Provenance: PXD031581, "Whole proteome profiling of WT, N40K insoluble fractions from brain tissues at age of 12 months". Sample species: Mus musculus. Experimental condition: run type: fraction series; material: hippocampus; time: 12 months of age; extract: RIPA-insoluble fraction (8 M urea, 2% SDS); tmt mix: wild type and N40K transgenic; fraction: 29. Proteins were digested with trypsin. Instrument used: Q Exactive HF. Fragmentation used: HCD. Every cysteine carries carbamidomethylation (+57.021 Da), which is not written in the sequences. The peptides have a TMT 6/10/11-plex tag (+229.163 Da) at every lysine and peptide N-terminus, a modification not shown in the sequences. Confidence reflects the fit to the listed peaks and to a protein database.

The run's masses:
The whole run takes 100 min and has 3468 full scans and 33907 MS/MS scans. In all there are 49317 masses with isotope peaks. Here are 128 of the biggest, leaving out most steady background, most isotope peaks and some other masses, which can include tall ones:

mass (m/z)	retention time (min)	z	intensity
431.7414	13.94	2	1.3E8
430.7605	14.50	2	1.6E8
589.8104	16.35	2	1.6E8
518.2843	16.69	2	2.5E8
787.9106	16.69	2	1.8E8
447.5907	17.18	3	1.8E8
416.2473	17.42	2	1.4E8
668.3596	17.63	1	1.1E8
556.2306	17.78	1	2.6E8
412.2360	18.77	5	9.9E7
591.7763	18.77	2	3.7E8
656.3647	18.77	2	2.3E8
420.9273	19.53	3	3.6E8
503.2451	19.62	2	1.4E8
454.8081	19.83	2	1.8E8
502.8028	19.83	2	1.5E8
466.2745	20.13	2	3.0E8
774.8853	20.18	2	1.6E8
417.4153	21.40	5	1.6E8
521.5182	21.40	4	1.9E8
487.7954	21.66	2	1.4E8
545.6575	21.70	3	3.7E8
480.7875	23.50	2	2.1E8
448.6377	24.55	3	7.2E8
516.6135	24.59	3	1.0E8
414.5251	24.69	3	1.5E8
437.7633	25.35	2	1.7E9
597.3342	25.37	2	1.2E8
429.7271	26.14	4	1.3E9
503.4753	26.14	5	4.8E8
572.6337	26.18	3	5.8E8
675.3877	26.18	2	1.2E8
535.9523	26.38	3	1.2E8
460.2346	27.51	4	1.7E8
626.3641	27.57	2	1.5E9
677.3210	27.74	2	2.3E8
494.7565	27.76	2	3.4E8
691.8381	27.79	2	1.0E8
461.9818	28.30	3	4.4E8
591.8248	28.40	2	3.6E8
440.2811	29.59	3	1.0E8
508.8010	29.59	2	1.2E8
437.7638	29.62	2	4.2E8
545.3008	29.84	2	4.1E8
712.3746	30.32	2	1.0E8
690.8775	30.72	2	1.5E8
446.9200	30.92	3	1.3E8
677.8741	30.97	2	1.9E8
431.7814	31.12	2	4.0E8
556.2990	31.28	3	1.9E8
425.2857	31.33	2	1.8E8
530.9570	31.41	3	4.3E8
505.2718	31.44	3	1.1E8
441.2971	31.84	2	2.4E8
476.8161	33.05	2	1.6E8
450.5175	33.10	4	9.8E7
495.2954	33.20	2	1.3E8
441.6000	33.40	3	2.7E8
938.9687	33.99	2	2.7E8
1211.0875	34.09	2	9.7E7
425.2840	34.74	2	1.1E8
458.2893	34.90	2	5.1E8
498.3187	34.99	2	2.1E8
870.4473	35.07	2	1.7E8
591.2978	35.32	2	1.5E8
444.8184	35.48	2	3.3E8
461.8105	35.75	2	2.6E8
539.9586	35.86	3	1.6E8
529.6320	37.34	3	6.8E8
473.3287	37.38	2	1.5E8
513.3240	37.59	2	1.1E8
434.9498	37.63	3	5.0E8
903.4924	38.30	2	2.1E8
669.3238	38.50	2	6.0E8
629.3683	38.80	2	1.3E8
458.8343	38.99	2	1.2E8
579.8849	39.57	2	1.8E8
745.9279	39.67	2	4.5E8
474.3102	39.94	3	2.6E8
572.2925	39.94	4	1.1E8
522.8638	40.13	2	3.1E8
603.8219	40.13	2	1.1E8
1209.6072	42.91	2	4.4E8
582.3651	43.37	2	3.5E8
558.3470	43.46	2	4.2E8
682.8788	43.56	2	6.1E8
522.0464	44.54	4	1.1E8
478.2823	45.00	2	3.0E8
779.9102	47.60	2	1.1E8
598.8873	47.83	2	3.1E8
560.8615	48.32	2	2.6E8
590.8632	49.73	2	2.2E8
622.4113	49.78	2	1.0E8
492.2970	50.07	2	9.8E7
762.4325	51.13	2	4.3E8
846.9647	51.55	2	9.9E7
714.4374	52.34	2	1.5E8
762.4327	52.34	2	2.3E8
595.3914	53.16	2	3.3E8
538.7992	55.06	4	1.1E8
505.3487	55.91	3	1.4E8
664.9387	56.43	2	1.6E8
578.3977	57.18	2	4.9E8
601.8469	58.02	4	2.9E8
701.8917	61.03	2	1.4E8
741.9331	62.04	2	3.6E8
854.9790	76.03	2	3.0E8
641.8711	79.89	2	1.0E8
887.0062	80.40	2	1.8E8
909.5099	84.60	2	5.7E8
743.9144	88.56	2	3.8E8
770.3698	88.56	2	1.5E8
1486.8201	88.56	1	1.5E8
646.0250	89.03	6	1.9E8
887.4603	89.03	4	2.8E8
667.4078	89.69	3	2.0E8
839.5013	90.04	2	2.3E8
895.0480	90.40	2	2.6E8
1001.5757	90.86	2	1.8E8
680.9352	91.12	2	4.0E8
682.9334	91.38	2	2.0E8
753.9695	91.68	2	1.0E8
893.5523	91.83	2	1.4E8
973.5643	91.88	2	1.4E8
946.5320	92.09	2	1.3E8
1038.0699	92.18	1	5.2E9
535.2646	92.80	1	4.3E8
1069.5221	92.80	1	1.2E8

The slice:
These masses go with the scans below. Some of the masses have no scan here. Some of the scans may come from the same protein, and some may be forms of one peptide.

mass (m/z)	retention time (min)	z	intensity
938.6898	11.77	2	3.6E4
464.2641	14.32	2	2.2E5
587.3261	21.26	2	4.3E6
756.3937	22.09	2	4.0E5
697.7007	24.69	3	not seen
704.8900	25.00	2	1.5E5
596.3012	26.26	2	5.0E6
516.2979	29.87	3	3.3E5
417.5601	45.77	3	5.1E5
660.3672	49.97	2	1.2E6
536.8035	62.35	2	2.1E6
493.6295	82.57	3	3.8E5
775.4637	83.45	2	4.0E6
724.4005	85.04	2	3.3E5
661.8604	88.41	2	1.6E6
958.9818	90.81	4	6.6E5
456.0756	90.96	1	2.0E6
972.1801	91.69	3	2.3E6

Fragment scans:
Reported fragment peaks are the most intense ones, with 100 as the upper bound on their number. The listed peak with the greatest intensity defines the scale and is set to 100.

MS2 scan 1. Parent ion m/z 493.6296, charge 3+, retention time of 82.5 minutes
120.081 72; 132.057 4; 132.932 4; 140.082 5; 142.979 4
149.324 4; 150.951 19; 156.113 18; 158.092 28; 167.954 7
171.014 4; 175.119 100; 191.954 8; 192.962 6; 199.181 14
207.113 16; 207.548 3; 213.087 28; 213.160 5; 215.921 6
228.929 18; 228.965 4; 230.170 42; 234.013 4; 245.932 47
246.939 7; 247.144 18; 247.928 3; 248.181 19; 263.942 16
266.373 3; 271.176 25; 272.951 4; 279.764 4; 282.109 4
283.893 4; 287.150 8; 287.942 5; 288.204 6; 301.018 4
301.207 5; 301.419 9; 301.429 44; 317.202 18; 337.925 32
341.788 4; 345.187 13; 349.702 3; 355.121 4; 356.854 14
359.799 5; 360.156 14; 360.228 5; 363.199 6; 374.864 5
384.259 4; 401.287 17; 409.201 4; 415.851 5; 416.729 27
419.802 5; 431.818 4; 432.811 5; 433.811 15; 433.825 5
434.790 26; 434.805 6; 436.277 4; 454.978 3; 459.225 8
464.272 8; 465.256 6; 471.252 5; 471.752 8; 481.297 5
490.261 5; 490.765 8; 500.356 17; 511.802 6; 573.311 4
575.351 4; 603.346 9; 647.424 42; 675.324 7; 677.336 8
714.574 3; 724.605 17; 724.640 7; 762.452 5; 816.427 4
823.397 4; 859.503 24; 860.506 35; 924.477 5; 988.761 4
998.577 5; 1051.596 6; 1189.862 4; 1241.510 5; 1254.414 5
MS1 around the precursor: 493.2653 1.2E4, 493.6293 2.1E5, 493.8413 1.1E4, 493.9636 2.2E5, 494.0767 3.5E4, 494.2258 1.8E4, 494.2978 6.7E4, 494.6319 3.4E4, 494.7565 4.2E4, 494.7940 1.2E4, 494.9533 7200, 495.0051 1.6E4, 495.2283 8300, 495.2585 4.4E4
Interpreted peaks: {"175.119": "y1 +R", "288.204": "y2 +I", "401.287": "y3 +L", "500.356": "y4 +V", "647.424": "y5 +F", "762.452": "y6 +D", "859.503": "y7 +P", "317.202": "b1 +S", "464.272": "b2 +F", "416.729": "b5^2+ +RPD", "490.261": "b6^2+ +F", "158.092": "y1-NH3", "271.176": "y2-NH3", "384.259": "y3-NH3", "998.577": "y8-NH3", "603.346": "b3-NH3", "436.277": "a2", "360.156": "internal-PDF", "360.228": "internal-FVL", "459.225": "internal-PDFV", "120.081": "imm(F)", "230.170": "tag ion"}
Candidate sequences:
1. SFRPDFVLIR: 99%
From: Synapsin-2 (Syn2, Q64332)

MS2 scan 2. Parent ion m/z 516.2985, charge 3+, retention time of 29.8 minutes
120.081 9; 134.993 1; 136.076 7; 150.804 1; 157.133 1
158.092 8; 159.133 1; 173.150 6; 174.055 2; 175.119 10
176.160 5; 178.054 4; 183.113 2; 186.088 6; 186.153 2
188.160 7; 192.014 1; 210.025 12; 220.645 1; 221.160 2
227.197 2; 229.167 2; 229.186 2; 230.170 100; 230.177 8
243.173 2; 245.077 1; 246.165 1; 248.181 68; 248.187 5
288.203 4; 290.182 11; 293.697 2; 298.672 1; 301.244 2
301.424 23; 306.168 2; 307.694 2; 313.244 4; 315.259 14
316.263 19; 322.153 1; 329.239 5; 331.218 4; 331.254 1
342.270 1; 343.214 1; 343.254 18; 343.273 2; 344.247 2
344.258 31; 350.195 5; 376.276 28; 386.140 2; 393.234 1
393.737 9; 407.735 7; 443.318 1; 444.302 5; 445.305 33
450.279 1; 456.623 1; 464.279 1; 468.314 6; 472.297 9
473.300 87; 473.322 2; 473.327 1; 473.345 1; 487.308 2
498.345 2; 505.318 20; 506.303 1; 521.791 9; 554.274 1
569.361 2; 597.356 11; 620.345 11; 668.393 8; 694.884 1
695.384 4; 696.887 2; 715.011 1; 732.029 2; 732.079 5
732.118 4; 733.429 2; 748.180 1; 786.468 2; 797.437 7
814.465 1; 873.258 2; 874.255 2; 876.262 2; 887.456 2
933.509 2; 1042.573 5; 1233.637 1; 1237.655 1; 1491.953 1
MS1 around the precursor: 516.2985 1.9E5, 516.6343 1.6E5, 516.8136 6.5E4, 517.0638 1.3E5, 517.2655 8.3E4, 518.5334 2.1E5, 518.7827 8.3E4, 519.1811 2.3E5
Interpreted peaks: {"376.276": "y1 +K", "505.318": "y2 +E", "620.345": "y3 +D", "733.429": "y4 +L", "933.509": "y6 +AE", "329.239": "b1 +V", "243.173": "b2^2+ +R", "307.694": "b3^2+ +E", "343.214": "b4^2+ +A", "814.465": "b5 +E", "407.735": "b5^2+", "464.279": "b6^2+ +L", "1042.573": "b7 +D", "521.791": "b7^2+", "487.308": "y2-H2O", "468.314": "b2-NH3", "597.356": "b3-NH3", "668.393": "b4-NH3", "797.437": "b5-NH3", "301.244": "a1", "786.468": "a5", "230.170": "tag ion"}
Candidate sequences:
1. VREAELDEK: 99%
From: Isoform 7 of Ankyrin-2 (Ank2, Q8C8R3-7)

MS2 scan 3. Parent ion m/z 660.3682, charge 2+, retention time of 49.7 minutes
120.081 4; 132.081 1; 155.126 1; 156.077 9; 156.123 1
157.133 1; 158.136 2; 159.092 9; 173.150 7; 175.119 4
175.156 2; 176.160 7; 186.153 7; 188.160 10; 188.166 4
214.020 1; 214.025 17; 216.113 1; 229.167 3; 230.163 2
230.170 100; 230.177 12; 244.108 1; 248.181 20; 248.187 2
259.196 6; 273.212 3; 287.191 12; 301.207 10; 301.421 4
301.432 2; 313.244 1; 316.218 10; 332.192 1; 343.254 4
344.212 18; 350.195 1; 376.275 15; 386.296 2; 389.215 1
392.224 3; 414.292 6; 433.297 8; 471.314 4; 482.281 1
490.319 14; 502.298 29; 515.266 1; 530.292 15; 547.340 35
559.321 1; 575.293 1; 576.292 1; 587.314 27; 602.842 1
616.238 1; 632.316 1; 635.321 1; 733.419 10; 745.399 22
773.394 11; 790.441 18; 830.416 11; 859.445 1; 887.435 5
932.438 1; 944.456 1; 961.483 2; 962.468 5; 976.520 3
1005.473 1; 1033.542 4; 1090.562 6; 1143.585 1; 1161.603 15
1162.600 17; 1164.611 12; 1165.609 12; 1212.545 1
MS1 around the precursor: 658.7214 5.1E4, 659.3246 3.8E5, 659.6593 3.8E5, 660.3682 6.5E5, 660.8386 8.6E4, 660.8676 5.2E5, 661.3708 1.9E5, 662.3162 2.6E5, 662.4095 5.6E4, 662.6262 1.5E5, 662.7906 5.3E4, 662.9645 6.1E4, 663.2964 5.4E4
Interpreted peaks: {"376.275": "y1 +K", "433.297": "y2 +G", "490.319": "y3 +G", "547.340": "y4 +G", "733.419": "y5 +W", "790.441": "y6 +G", "976.520": "y7 +W", "1033.542": "y8 +G", "287.191": "b1 +G", "344.212": "b2 +G", "530.292": "b3 +W", "587.314": "b4 +G", "773.394": "b5 +W", "830.416": "b6 +G", "887.435": "b7 +G", "944.456": "b8 +G", "259.196": "a1", "316.218": "a2", "502.298": "a3", "559.321": "a4", "745.399": "a5", "859.445": "a7", "216.113": "internal-GW-CO", "244.108": "internal-GW", "159.092": "imm(W)", "230.170": "tag ion"}
Candidate sequences:
1. GGWGWGGGK: 99%
From: RNA 2'-O-methyltransferase FBLL1 (Fbll1, Q80WS3)

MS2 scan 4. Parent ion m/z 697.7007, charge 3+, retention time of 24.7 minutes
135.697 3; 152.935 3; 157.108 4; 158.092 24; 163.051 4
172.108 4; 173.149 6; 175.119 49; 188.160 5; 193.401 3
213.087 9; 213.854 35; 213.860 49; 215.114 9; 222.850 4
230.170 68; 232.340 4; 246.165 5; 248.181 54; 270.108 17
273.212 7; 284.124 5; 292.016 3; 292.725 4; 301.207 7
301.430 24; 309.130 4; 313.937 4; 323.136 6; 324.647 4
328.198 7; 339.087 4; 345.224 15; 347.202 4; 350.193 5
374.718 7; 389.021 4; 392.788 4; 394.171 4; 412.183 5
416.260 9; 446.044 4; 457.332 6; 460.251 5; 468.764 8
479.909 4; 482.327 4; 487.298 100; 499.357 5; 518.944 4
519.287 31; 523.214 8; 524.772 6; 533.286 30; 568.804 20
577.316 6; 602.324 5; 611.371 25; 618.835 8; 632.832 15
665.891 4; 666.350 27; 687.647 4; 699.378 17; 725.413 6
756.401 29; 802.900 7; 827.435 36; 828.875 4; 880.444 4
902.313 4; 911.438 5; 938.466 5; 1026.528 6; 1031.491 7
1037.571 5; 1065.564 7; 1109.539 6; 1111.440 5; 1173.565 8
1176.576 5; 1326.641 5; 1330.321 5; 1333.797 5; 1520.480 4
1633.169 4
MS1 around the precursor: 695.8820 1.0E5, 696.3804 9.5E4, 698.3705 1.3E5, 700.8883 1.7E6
Interpreted peaks: {"175.119": "y1 +R", "345.224": "y3 +LG", "416.260": "y4 +A", "487.298": "y5 +A", "602.324": "y6 +D", "699.378": "y7 +P", "350.193": "y7^2+", "756.401": "y8 +G", "827.435": "y9 +A", "1026.528": "y11 +AQ", "1326.641": "y14 +GNE", "499.357": "b2 +LR", "468.764": "b6^2+", "1065.564": "b7 +E", "533.286": "b7^2+", "568.804": "b8^2+ +A", "632.832": "b9^2+ +Q", "802.900": "b13^2+", "157.108": "y1-H2O", "158.092": "y1-NH3", "215.114": "y2-NH3", "328.198": "y3-NH3", "938.466": "y10-NH3", "482.327": "b2-NH3", "611.371": "b3-NH3", "374.718": "b4-NH3^2+", "460.251": "b6-NH3^2+", "524.772": "b7-NH3^2+", "1037.571": "a7", "213.087": "internal-PD", "270.108": "internal-GPD", "284.124": "internal-PDA", "309.130": "internal-HGN", "230.170": "tag ion"}
Candidate sequences:
1. LREHGNEAQAGPDAALGR: 99%
From: 3'(2'),5'-bisphosphate nucleotidase 1 (Bpnt1, A0A1B0GRV0)

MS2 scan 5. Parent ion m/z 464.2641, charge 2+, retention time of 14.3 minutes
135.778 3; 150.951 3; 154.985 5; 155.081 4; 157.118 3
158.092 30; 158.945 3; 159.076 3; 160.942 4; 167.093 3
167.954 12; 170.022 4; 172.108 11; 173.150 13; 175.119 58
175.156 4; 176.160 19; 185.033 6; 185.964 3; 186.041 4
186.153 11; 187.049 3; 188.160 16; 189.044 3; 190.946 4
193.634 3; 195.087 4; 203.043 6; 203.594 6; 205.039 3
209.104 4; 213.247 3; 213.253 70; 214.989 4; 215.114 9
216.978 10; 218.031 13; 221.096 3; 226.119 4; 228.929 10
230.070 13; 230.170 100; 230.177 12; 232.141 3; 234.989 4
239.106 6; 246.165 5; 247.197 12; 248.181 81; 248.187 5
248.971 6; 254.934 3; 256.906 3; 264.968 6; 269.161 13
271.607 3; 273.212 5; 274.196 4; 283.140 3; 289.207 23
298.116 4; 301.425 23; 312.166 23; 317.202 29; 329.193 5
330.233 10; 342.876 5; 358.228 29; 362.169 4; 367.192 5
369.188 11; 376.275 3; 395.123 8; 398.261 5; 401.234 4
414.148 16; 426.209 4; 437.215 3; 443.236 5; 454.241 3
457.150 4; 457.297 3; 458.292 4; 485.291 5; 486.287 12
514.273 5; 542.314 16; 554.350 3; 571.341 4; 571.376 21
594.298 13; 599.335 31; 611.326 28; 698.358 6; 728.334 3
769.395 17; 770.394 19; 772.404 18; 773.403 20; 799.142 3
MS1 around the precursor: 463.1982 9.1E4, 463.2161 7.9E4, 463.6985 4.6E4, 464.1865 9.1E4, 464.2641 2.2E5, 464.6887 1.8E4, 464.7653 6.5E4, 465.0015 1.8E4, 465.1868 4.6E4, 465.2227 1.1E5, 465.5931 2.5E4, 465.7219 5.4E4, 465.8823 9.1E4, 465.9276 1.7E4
Interpreted peaks: {"175.119": "y1 +R", "232.141": "y2 +G", "329.193": "y3 +P", "443.236": "y5 +GG", "514.273": "y6 +A", "611.326": "y7 +P", "317.202": "b1 +S", "485.291": "b3 +PA", "542.314": "b4 +G", "599.335": "b5 +G", "158.092": "y1-NH3", "215.114": "y2-NH3", "312.166": "y3-NH3", "369.188": "y4-NH3", "426.209": "y5-NH3", "594.298": "y7-NH3", "289.207": "a1", "457.297": "a3", "571.341": "a5", "226.119": "internal-PAG", "283.140": "internal-PAGG", "437.215": "internal-PAGGPG", "230.170": "tag ion"}
Candidate sequences:
1. SPAGGPGR: 99%
From: Histocompatibility 2, Q region locus 4 (H2-Q4, Q8HWB2)

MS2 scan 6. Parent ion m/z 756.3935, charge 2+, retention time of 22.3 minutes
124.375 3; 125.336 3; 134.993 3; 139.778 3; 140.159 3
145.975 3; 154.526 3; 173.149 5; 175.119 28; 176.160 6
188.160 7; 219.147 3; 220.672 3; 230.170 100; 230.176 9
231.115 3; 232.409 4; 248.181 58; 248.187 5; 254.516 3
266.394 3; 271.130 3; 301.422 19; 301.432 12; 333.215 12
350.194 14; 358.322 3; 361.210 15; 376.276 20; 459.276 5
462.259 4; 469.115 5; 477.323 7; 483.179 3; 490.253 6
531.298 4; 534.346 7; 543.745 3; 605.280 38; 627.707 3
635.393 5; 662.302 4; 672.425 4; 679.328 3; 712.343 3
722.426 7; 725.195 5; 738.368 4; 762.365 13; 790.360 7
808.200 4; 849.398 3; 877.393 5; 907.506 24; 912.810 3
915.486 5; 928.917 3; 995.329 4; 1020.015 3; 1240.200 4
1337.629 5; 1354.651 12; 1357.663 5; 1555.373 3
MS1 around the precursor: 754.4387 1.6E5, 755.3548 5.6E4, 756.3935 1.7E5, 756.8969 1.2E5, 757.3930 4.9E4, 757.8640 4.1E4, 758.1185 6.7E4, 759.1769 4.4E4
Interpreted peaks: {"376.276": "y1 +K", "477.323": "y2 +T", "534.346": "y3 +G", "635.393": "y4 +T", "722.426": "y5 +S", "907.506": "y7 +GQ", "361.210": "b1 +M", "490.253": "b2 +E", "605.280": "b3 +N(deam)", "662.302": "b4 +G", "790.360": "b5 +Q", "877.393": "b6 +S", "333.215": "a1", "462.259": "a2", "762.365": "a5", "849.398": "a6", "230.170": "tag ion"}
Candidate sequences:
1. MEN(deam)GQSTGTK: 99%
From: Poly(U)-binding-splicing factor PUF60 (Puf60, Q3UEB3)

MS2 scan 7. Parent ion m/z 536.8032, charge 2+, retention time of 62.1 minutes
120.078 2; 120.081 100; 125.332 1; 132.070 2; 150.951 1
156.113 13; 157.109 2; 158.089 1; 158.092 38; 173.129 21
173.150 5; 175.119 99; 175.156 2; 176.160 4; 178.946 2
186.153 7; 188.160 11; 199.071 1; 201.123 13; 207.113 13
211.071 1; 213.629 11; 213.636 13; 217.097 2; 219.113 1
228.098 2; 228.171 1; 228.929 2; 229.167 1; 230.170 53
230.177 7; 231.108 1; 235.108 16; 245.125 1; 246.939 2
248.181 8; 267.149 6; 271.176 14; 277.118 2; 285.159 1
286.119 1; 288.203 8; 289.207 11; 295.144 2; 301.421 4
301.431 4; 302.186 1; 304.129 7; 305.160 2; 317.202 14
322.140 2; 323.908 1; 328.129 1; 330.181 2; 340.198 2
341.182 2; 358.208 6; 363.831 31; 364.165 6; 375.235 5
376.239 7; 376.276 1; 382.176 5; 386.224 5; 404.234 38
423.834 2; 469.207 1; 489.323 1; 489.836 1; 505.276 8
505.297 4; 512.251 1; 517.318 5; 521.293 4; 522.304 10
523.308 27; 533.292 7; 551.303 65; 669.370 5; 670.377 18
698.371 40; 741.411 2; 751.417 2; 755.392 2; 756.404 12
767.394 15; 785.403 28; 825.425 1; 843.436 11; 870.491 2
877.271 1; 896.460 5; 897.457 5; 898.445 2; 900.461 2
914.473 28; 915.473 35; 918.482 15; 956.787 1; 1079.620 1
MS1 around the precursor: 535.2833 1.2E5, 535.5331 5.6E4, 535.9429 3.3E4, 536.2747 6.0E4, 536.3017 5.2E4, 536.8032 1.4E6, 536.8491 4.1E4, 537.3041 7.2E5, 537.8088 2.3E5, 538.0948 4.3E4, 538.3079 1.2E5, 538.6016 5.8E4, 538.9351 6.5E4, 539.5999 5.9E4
Interpreted peaks: {"175.119": "y1 +R", "288.203": "y2 +L", "375.235": "y3 +S", "522.304": "y4 +F", "669.370": "y5 +F", "756.404": "y6 +S", "317.202": "b1 +S", "404.234": "b2 +S", "551.303": "b3 +F", "698.371": "b4 +F", "785.403": "b5 +S", "157.109": "y1-H2O", "158.092": "y1-NH3", "271.176": "y2-NH3", "358.208": "y3-NH3", "505.276": "y4-NH3", "386.224": "b2-H2O", "533.292": "b3-H2O", "767.394": "b5-H2O", "289.207": "a1", "376.239": "a2", "523.308": "a3", "670.377": "a4", "173.129": "internal-SL-CO", "201.123": "internal-SL", "207.113": "internal-SF-CO", "217.097": "internal-SF-H2O", "235.108": "internal-SF", "267.149": "internal-FF-CO", "295.144": "internal-FF", "364.165": "internal-SFF-H2O", "382.176": "internal-SFF", "469.207": "internal-SFFS", "120.081": "imm(F)", "230.170": "tag ion"}
Candidate sequences:
1. SSFFSLR: 99%
From: Diacylglycerol kinase gamma (Dgkg, Q91WG7)

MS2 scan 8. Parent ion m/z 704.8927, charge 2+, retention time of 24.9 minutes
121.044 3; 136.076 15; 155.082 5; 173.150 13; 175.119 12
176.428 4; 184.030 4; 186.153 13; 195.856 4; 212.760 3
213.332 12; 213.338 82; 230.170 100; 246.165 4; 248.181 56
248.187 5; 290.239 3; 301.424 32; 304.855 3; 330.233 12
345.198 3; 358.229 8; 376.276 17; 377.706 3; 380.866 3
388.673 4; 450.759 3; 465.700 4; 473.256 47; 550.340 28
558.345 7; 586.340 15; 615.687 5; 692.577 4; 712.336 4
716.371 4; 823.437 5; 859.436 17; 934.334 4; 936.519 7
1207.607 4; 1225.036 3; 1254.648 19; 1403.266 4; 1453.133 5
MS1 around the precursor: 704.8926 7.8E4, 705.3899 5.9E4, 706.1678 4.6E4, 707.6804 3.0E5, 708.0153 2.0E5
Interpreted peaks: {"376.276": "y1 +K", "550.340": "y3 +SS", "823.437": "y6 +SAD", "936.519": "y7 +L", "358.229": "b1 +Q", "473.256": "b2 +D", "586.340": "b3 +L", "859.436": "b6 +SAD", "330.233": "a1", "558.345": "a3", "230.170": "tag ion"}
Candidate sequences:
1. QDLSADSSK: 90%
From: Dermokine (Dmkn, Q6P253)

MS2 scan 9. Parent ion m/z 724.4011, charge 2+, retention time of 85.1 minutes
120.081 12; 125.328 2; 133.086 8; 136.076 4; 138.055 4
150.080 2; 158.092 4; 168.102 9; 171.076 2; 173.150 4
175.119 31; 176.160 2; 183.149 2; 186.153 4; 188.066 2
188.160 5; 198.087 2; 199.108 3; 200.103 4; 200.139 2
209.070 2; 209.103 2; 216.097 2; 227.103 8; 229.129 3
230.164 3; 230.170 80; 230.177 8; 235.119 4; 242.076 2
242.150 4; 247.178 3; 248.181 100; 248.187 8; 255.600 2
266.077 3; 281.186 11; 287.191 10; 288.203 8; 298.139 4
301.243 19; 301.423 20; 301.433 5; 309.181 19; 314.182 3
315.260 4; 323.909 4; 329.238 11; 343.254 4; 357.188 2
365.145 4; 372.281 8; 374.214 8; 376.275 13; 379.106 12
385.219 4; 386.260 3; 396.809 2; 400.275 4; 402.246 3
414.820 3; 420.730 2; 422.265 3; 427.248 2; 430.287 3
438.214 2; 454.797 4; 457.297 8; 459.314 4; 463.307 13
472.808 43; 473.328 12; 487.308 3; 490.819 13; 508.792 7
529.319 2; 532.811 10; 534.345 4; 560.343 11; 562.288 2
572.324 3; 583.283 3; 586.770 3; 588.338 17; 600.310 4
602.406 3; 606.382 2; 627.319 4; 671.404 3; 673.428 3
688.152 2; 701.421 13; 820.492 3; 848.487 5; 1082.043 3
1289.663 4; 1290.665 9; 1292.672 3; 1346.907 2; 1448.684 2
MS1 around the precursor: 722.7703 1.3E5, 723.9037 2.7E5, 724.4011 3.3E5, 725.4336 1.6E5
Interpreted peaks: {"175.119": "y1 +R", "374.214": "y3 +AQ", "600.310": "y5 +PE", "287.191": "b1 +G", "400.275": "b2 +L", "457.297": "b3 +G", "588.338": "b4 +M", "701.421": "b5 +L", "848.487": "b6 +F", "158.092": "y1-NH3", "357.188": "y3-NH3", "583.283": "y5-NH3", "372.281": "a2", "560.343": "a4", "673.428": "a5", "820.492": "a6", "120.081": "imm(F)", "230.170": "tag ion"}
Candidate sequences:
1. GLGMLFPEAQR: 99%
From: Dimethyladenosine transferase 1, mitochondrial (Tfb1m, Q8JZM0)

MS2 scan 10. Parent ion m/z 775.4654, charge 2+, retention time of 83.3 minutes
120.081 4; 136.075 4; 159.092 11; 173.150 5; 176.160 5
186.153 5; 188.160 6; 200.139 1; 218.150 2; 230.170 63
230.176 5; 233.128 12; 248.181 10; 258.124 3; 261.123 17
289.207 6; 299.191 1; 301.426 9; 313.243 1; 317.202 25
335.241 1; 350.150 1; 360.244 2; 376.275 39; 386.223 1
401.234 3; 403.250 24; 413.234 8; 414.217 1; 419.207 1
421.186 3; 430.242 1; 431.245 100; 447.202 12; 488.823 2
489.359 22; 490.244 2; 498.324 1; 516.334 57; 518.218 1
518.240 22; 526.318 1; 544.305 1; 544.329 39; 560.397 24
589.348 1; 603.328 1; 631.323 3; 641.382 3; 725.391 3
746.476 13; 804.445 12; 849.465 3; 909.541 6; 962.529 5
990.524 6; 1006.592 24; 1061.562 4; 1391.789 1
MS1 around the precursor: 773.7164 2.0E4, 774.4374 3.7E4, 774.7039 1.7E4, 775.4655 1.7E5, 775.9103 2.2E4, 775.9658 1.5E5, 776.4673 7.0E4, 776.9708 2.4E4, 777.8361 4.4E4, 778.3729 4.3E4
Interpreted peaks: {"376.275": "y1 +K", "489.359": "y2 +I", "560.397": "y3 +A", "746.476": "y4 +W", "909.541": "y5 +Y", "1006.592": "y6 +P", "317.202": "b1 +S", "431.245": "b2 +N", "544.329": "b3 +I", "641.382": "b4 +P", "804.445": "b5 +Y", "990.524": "b6 +W", "1061.562": "b7 +A", "413.234": "b2-H2O", "414.217": "b2-NH3", "526.318": "b3-H2O", "289.207": "a1", "403.250": "a2", "516.334": "a3", "962.529": "a6", "233.128": "internal-PY-CO", "258.124": "internal-WA", "261.123": "internal-PY", "350.150": "internal-YW", "421.186": "internal-YWA", "447.202": "internal-PYW", "518.240": "internal-PYWA", "631.323": "internal-PYWAI", "136.075": "imm(Y)", "159.092": "imm(W)", "230.170": "tag ion"}
Candidate sequences:
1. SNIPYWAIK: 99%
From: Cathepsin F (Ctsf, Q9R013)

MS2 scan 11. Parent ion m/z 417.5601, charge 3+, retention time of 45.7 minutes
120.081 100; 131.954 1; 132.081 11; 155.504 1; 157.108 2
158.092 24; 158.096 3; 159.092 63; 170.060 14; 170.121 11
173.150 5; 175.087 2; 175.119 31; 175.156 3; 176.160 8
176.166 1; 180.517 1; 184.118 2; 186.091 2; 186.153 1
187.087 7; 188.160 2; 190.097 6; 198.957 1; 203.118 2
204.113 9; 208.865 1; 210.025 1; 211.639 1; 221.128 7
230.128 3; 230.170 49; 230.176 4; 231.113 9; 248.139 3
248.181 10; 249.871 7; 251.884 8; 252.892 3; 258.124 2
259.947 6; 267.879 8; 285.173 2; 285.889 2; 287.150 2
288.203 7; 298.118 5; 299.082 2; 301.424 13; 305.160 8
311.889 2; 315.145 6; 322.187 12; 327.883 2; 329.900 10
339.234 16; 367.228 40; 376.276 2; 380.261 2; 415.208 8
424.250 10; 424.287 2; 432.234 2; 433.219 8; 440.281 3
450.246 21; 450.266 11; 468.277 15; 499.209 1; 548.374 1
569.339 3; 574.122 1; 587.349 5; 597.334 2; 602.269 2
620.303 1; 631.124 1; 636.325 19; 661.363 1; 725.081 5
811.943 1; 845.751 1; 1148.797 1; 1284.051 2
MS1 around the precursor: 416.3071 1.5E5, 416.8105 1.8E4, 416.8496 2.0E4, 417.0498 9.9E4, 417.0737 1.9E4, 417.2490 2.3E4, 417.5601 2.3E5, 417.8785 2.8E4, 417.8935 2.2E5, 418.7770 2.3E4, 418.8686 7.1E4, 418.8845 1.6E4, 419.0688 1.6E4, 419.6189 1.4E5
Interpreted peaks: {"175.119": "y1 +R", "322.187": "y2 +F", "450.246": "y3 +Q", "636.325": "y4 +W", "367.228": "b1 +H", "184.118": "b1^2+", "468.277": "b2 +T", "157.108": "y1-H2O", "158.092": "y1-NH3", "305.160": "y2-NH3", "432.234": "y3-H2O", "433.219": "y3-NH3", "450.266": "b2-H2O", "597.334": "b3-H2O", "339.234": "a1", "440.281": "a2", "587.349": "a3", "287.150": "internal-WQ-CO", "315.145": "internal-WQ", "120.081": "imm(F)", "159.092": "imm(W)", "230.170": "tag ion"}
Candidate sequences:
1. HTFWQFR: 90%
From: Xyloside xylosyltransferase 1 (Xxylt1, Q3U4G3)

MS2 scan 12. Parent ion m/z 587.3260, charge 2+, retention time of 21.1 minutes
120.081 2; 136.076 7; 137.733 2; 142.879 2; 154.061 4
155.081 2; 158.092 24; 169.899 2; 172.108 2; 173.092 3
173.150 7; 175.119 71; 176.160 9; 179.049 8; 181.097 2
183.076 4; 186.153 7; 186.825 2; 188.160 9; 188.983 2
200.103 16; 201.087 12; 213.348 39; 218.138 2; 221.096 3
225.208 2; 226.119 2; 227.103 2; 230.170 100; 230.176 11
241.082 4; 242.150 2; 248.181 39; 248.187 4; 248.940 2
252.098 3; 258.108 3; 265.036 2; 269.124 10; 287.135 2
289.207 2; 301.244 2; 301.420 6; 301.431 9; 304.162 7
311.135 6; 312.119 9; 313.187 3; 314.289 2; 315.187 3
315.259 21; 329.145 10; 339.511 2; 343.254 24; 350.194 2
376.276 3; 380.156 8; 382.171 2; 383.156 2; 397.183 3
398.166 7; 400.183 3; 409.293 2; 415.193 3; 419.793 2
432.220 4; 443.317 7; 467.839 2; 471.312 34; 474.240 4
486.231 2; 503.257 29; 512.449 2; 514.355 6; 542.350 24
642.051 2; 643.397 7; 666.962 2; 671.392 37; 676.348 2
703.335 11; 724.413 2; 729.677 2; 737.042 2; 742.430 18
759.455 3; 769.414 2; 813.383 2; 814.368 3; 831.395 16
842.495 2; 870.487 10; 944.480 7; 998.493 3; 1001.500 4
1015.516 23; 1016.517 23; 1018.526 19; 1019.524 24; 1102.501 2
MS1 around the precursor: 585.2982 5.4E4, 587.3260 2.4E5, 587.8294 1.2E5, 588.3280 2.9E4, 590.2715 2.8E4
Interpreted peaks: {"175.119": "y1 +R", "304.162": "y2 +E", "432.220": "y3 +Q", "503.257": "y4 +A", "703.335": "y6 +AE", "831.395": "y7 +Q", "343.254": "b1 +L", "471.312": "b2 +Q", "542.350": "b3 +A", "671.392": "b4 +E", "742.430": "b5 +A", "870.487": "b6 +Q", "158.092": "y1-NH3", "287.135": "y2-NH3", "415.193": "y3-NH3", "486.231": "y4-NH3", "813.383": "y7-H2O", "814.368": "y7-NH3", "724.413": "b5-H2O", "315.259": "a1", "443.317": "a2", "514.355": "a3", "643.397": "a4", "842.495": "a6", "311.135": "internal-QAE-H2O", "329.145": "internal-QAE", "400.183": "internal-QAEA", "230.170": "tag ion"}
Candidate sequences:
1. LQAEAQER: 99%
From: Large ribosomal subunit protein mL64 (Gadd45gip1, Q9CR59)

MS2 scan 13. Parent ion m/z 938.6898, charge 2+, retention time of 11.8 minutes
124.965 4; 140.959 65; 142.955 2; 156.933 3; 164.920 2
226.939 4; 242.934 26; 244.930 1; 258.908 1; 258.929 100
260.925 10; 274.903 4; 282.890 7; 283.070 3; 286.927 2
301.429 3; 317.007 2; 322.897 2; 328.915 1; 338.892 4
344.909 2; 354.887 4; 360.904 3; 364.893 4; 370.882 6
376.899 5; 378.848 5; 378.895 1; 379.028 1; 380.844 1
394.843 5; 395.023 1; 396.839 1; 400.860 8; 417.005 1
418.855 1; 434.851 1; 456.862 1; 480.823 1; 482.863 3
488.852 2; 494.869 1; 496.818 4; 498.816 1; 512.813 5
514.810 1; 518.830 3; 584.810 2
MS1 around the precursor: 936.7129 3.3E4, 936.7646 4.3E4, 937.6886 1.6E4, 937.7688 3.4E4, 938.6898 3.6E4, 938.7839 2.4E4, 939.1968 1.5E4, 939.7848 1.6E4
Interpreted peaks: nothing assigned
Candidate sequences: none found

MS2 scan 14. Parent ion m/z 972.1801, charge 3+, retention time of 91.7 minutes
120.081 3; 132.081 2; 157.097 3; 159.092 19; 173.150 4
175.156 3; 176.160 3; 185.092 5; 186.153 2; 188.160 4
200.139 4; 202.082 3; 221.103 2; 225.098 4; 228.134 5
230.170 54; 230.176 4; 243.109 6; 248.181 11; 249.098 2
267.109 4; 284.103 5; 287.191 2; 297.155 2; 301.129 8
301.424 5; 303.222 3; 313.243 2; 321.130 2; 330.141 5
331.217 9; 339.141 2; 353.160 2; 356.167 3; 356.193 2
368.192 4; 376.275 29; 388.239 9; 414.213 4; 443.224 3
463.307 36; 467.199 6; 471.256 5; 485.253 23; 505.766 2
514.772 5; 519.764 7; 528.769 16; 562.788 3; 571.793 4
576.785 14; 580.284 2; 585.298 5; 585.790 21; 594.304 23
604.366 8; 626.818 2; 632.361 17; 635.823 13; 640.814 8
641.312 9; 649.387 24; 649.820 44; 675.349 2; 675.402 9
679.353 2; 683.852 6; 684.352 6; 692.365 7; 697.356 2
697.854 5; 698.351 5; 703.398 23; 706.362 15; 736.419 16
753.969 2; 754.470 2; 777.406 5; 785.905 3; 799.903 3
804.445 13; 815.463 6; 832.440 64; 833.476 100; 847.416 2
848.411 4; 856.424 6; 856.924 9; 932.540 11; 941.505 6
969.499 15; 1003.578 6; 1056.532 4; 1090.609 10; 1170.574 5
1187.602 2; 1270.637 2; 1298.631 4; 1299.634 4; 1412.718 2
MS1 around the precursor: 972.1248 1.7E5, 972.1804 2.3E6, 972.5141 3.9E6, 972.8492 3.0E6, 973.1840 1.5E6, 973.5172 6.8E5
Interpreted peaks: {"376.275": "y1 +K", "463.307": "y2 +S", "649.387": "y3 +W", "736.419": "y4 +S", "833.476": "y5 +P", "932.540": "y6 +V", "1003.578": "y7 +A", "1090.609": "y8 +S", "331.217": "b1 +T", "388.239": "b2 +G", "632.361": "b4 +PF", "703.398": "b5 +A", "832.440": "b6 +E", "969.499": "b7 +H", "485.253": "b7^2+", "1056.532": "b8 +S", "528.769": "b8^2+", "1170.574": "b9 +N", "585.790": "b9^2+", "1298.631": "b10 +Q", "649.820": "b10^2+", "706.362": "b11^2+ +L", "856.424": "b13^2+ +WN", "815.463": "y5-H2O", "519.764": "b8-H2O^2+", "576.785": "b9-H2O^2+", "640.814": "b10-H2O^2+", "641.312": "b10-NH3^2+", "697.356": "b11-H2O^2+", "697.854": "b11-NH3^2+", "847.416": "b13-H2O^2+", "303.222": "a1", "604.366": "a4", "675.402": "a5", "804.445": "a6", "941.505": "a7", "1270.637": "a10", "157.097": "internal-PS-CO", "185.092": "internal-PS", "200.139": "internal-NI-CO", "202.082": "internal-SN", "225.098": "internal-HS", "228.134": "internal-NI", "243.109": "internal-NQ", "249.098": "internal-EH-H2O", "267.109": "internal-EH", "301.129": "internal-WN", "321.130": "internal-HSN-H2O", "330.141": "internal-SNQ", "339.141": "internal-HSN", "356.193": "internal-NQL", "414.213": "internal-LWN", "443.224": "internal-SNQL", "467.199": "internal-HSNQ", "120.081": "imm(F)", "159.092": "imm(W)", "230.170": "tag ion", "698.351": "b11-NH3^2+ isotope", "856.924": "b13^2+ isotope", "1299.634": "b10 isotope"}
Candidate sequences:
1. TGPFAEHSNQLWNISAVPSWSK: 99%
From: Serine/threonine-protein phosphatase 2A activator (Ptpa, P58389)

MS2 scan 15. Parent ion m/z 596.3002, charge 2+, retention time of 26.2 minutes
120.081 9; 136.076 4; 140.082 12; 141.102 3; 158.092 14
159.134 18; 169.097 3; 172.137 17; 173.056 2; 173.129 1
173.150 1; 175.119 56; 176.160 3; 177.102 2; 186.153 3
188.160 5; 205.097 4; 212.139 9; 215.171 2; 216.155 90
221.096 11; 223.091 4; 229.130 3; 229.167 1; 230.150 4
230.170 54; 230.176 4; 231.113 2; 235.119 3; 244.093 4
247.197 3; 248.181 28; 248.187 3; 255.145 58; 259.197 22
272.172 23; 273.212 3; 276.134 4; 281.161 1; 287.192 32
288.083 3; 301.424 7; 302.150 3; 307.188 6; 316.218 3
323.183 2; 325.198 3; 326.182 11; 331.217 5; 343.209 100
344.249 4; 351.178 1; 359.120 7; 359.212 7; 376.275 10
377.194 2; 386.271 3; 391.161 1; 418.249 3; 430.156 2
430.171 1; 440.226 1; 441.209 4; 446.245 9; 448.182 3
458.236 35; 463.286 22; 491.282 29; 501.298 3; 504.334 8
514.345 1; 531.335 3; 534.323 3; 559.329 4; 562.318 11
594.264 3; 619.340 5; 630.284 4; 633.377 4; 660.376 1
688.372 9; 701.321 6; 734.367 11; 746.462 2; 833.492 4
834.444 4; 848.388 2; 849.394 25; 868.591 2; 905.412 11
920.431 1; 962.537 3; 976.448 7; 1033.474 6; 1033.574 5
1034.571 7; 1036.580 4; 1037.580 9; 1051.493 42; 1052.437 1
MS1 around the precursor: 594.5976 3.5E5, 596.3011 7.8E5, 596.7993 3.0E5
Interpreted peaks: {"175.119": "y1 +R", "272.172": "y2 +P", "343.209": "y3 +A", "458.236": "y4 +D", "630.284": "y6 +GD", "562.318": "b4", "619.340": "b5 +G", "734.367": "b6 +D", "849.394": "b7 +D", "920.431": "b8 +A", "158.092": "y1-NH3", "255.145": "y2-NH3", "325.198": "y3-H2O", "326.182": "y3-NH3", "440.226": "y4-H2O", "441.209": "y4-NH3", "273.212": "a1", "534.323": "a4", "288.083": "internal-GDD", "359.120": "internal-GDDA", "120.081": "imm(F)", "230.170": "tag ion"}
Candidate sequences:
1. AGFGGDDAPR: 60%
2. GAFGGDDAPR: 35%
From: Beta-actin-like protein 2 (Actbl2, Q8BFZ3), if the peptide is right

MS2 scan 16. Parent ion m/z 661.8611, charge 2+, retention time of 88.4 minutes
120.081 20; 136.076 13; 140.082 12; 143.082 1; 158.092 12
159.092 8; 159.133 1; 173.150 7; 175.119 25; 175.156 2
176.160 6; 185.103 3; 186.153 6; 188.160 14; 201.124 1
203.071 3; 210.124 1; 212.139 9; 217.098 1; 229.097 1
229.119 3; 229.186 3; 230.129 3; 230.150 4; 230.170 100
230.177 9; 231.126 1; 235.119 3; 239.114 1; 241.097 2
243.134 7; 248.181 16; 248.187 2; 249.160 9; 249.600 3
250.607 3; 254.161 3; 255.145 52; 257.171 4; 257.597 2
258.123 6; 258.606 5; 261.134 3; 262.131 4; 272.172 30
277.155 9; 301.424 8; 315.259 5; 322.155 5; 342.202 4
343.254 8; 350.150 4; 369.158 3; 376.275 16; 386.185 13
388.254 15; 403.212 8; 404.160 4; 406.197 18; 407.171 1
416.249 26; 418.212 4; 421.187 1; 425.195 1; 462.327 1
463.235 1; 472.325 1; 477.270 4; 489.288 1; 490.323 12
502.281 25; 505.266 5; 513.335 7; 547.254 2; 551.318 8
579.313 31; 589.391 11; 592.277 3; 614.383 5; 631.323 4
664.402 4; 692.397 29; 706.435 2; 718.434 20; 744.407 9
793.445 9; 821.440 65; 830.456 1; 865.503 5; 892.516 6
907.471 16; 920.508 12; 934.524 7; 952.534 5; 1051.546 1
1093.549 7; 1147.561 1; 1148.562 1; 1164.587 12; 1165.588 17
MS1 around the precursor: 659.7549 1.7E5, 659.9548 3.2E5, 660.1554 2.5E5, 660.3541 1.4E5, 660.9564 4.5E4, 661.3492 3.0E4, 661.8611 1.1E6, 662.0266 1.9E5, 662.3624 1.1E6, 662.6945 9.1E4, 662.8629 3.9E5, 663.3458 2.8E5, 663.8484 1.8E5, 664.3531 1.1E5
Interpreted peaks: {"175.119": "y1 +R", "272.172": "y2 +P", "403.212": "y3 +M", "502.281": "y4 +V", "631.323": "y5 +E", "744.407": "y6 +L", "907.471": "y7 +Y", "416.249": "b1 +W", "579.313": "b2 +Y", "692.397": "b3 +L", "821.440": "b4 +E", "920.508": "b5 +V", "1051.546": "b6 +M", "158.092": "y1-NH3", "254.161": "y2-H2O", "255.145": "y2-NH3", "386.185": "y3-NH3", "243.134": "y4-NH3^2+", "388.254": "a1", "551.318": "a2", "664.402": "a3", "793.445": "a4", "892.516": "a5", "201.124": "internal-EV-CO", "229.119": "internal-EV", "249.160": "internal-YL-CO", "277.155": "internal-YL", "342.202": "internal-LEV", "406.197": "internal-YLE", "505.266": "internal-YLEV", "136.076": "imm(Y)", "159.092": "imm(W)", "230.170": "tag ion"}
Candidate sequences:
1. WYLEVMPR: 99%
From: Diacylglycerol kinase gamma (Dgkg, Q91WG7)

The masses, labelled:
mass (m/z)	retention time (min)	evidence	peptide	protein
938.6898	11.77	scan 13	unassigned	-
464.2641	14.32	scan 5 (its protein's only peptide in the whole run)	SPAGGPGR	H2-Q4 (rests on one peptide)
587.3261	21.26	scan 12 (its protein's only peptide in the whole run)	LQAEAQER	Gadd45gip1 (rests on one peptide)
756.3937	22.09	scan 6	MEN(deam)GQSTGTK	Puf60
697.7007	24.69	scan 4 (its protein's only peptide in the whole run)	LREHGNEAQAGPDAALGR	Bpnt1 (rests on one peptide)
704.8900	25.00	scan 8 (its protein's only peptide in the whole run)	QDLSADSSK	Dmkn (rests on one peptide)
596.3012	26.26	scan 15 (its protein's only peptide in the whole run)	AGFGGDDAPR (uncertain)	Actbl2, if the peptide is right (rests on one peptide)
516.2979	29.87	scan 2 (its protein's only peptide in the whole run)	VREAELDEK	Ank2 (rests on one peptide)
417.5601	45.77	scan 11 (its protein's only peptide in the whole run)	HTFWQFR	Xxylt1 (rests on one peptide)
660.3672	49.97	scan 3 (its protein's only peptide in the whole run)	GGWGWGGGK	Fbll1 (rests on one peptide)
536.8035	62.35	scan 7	SSFFSLR	Dgkg
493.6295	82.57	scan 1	SFRPDFVLIR	Syn2
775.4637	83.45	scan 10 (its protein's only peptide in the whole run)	SNIPYWAIK	Ctsf (rests on one peptide)
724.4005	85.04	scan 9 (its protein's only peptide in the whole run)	GLGMLFPEAQR	Tfb1m (rests on one peptide)
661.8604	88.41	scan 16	WYLEVMPR	Dgkg
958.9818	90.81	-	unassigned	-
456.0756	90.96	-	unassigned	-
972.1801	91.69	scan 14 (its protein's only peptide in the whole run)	TGPFAEHSNQLWNISAVPSWSK	Ptpa (rests on one peptide)

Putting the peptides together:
- Scans 7 and 16: 2 peptides of Diacylglycerol kinase gamma (Dgkg, Q91WG7). These scans cover residues 555-562 and 775-781 of its 788 residues.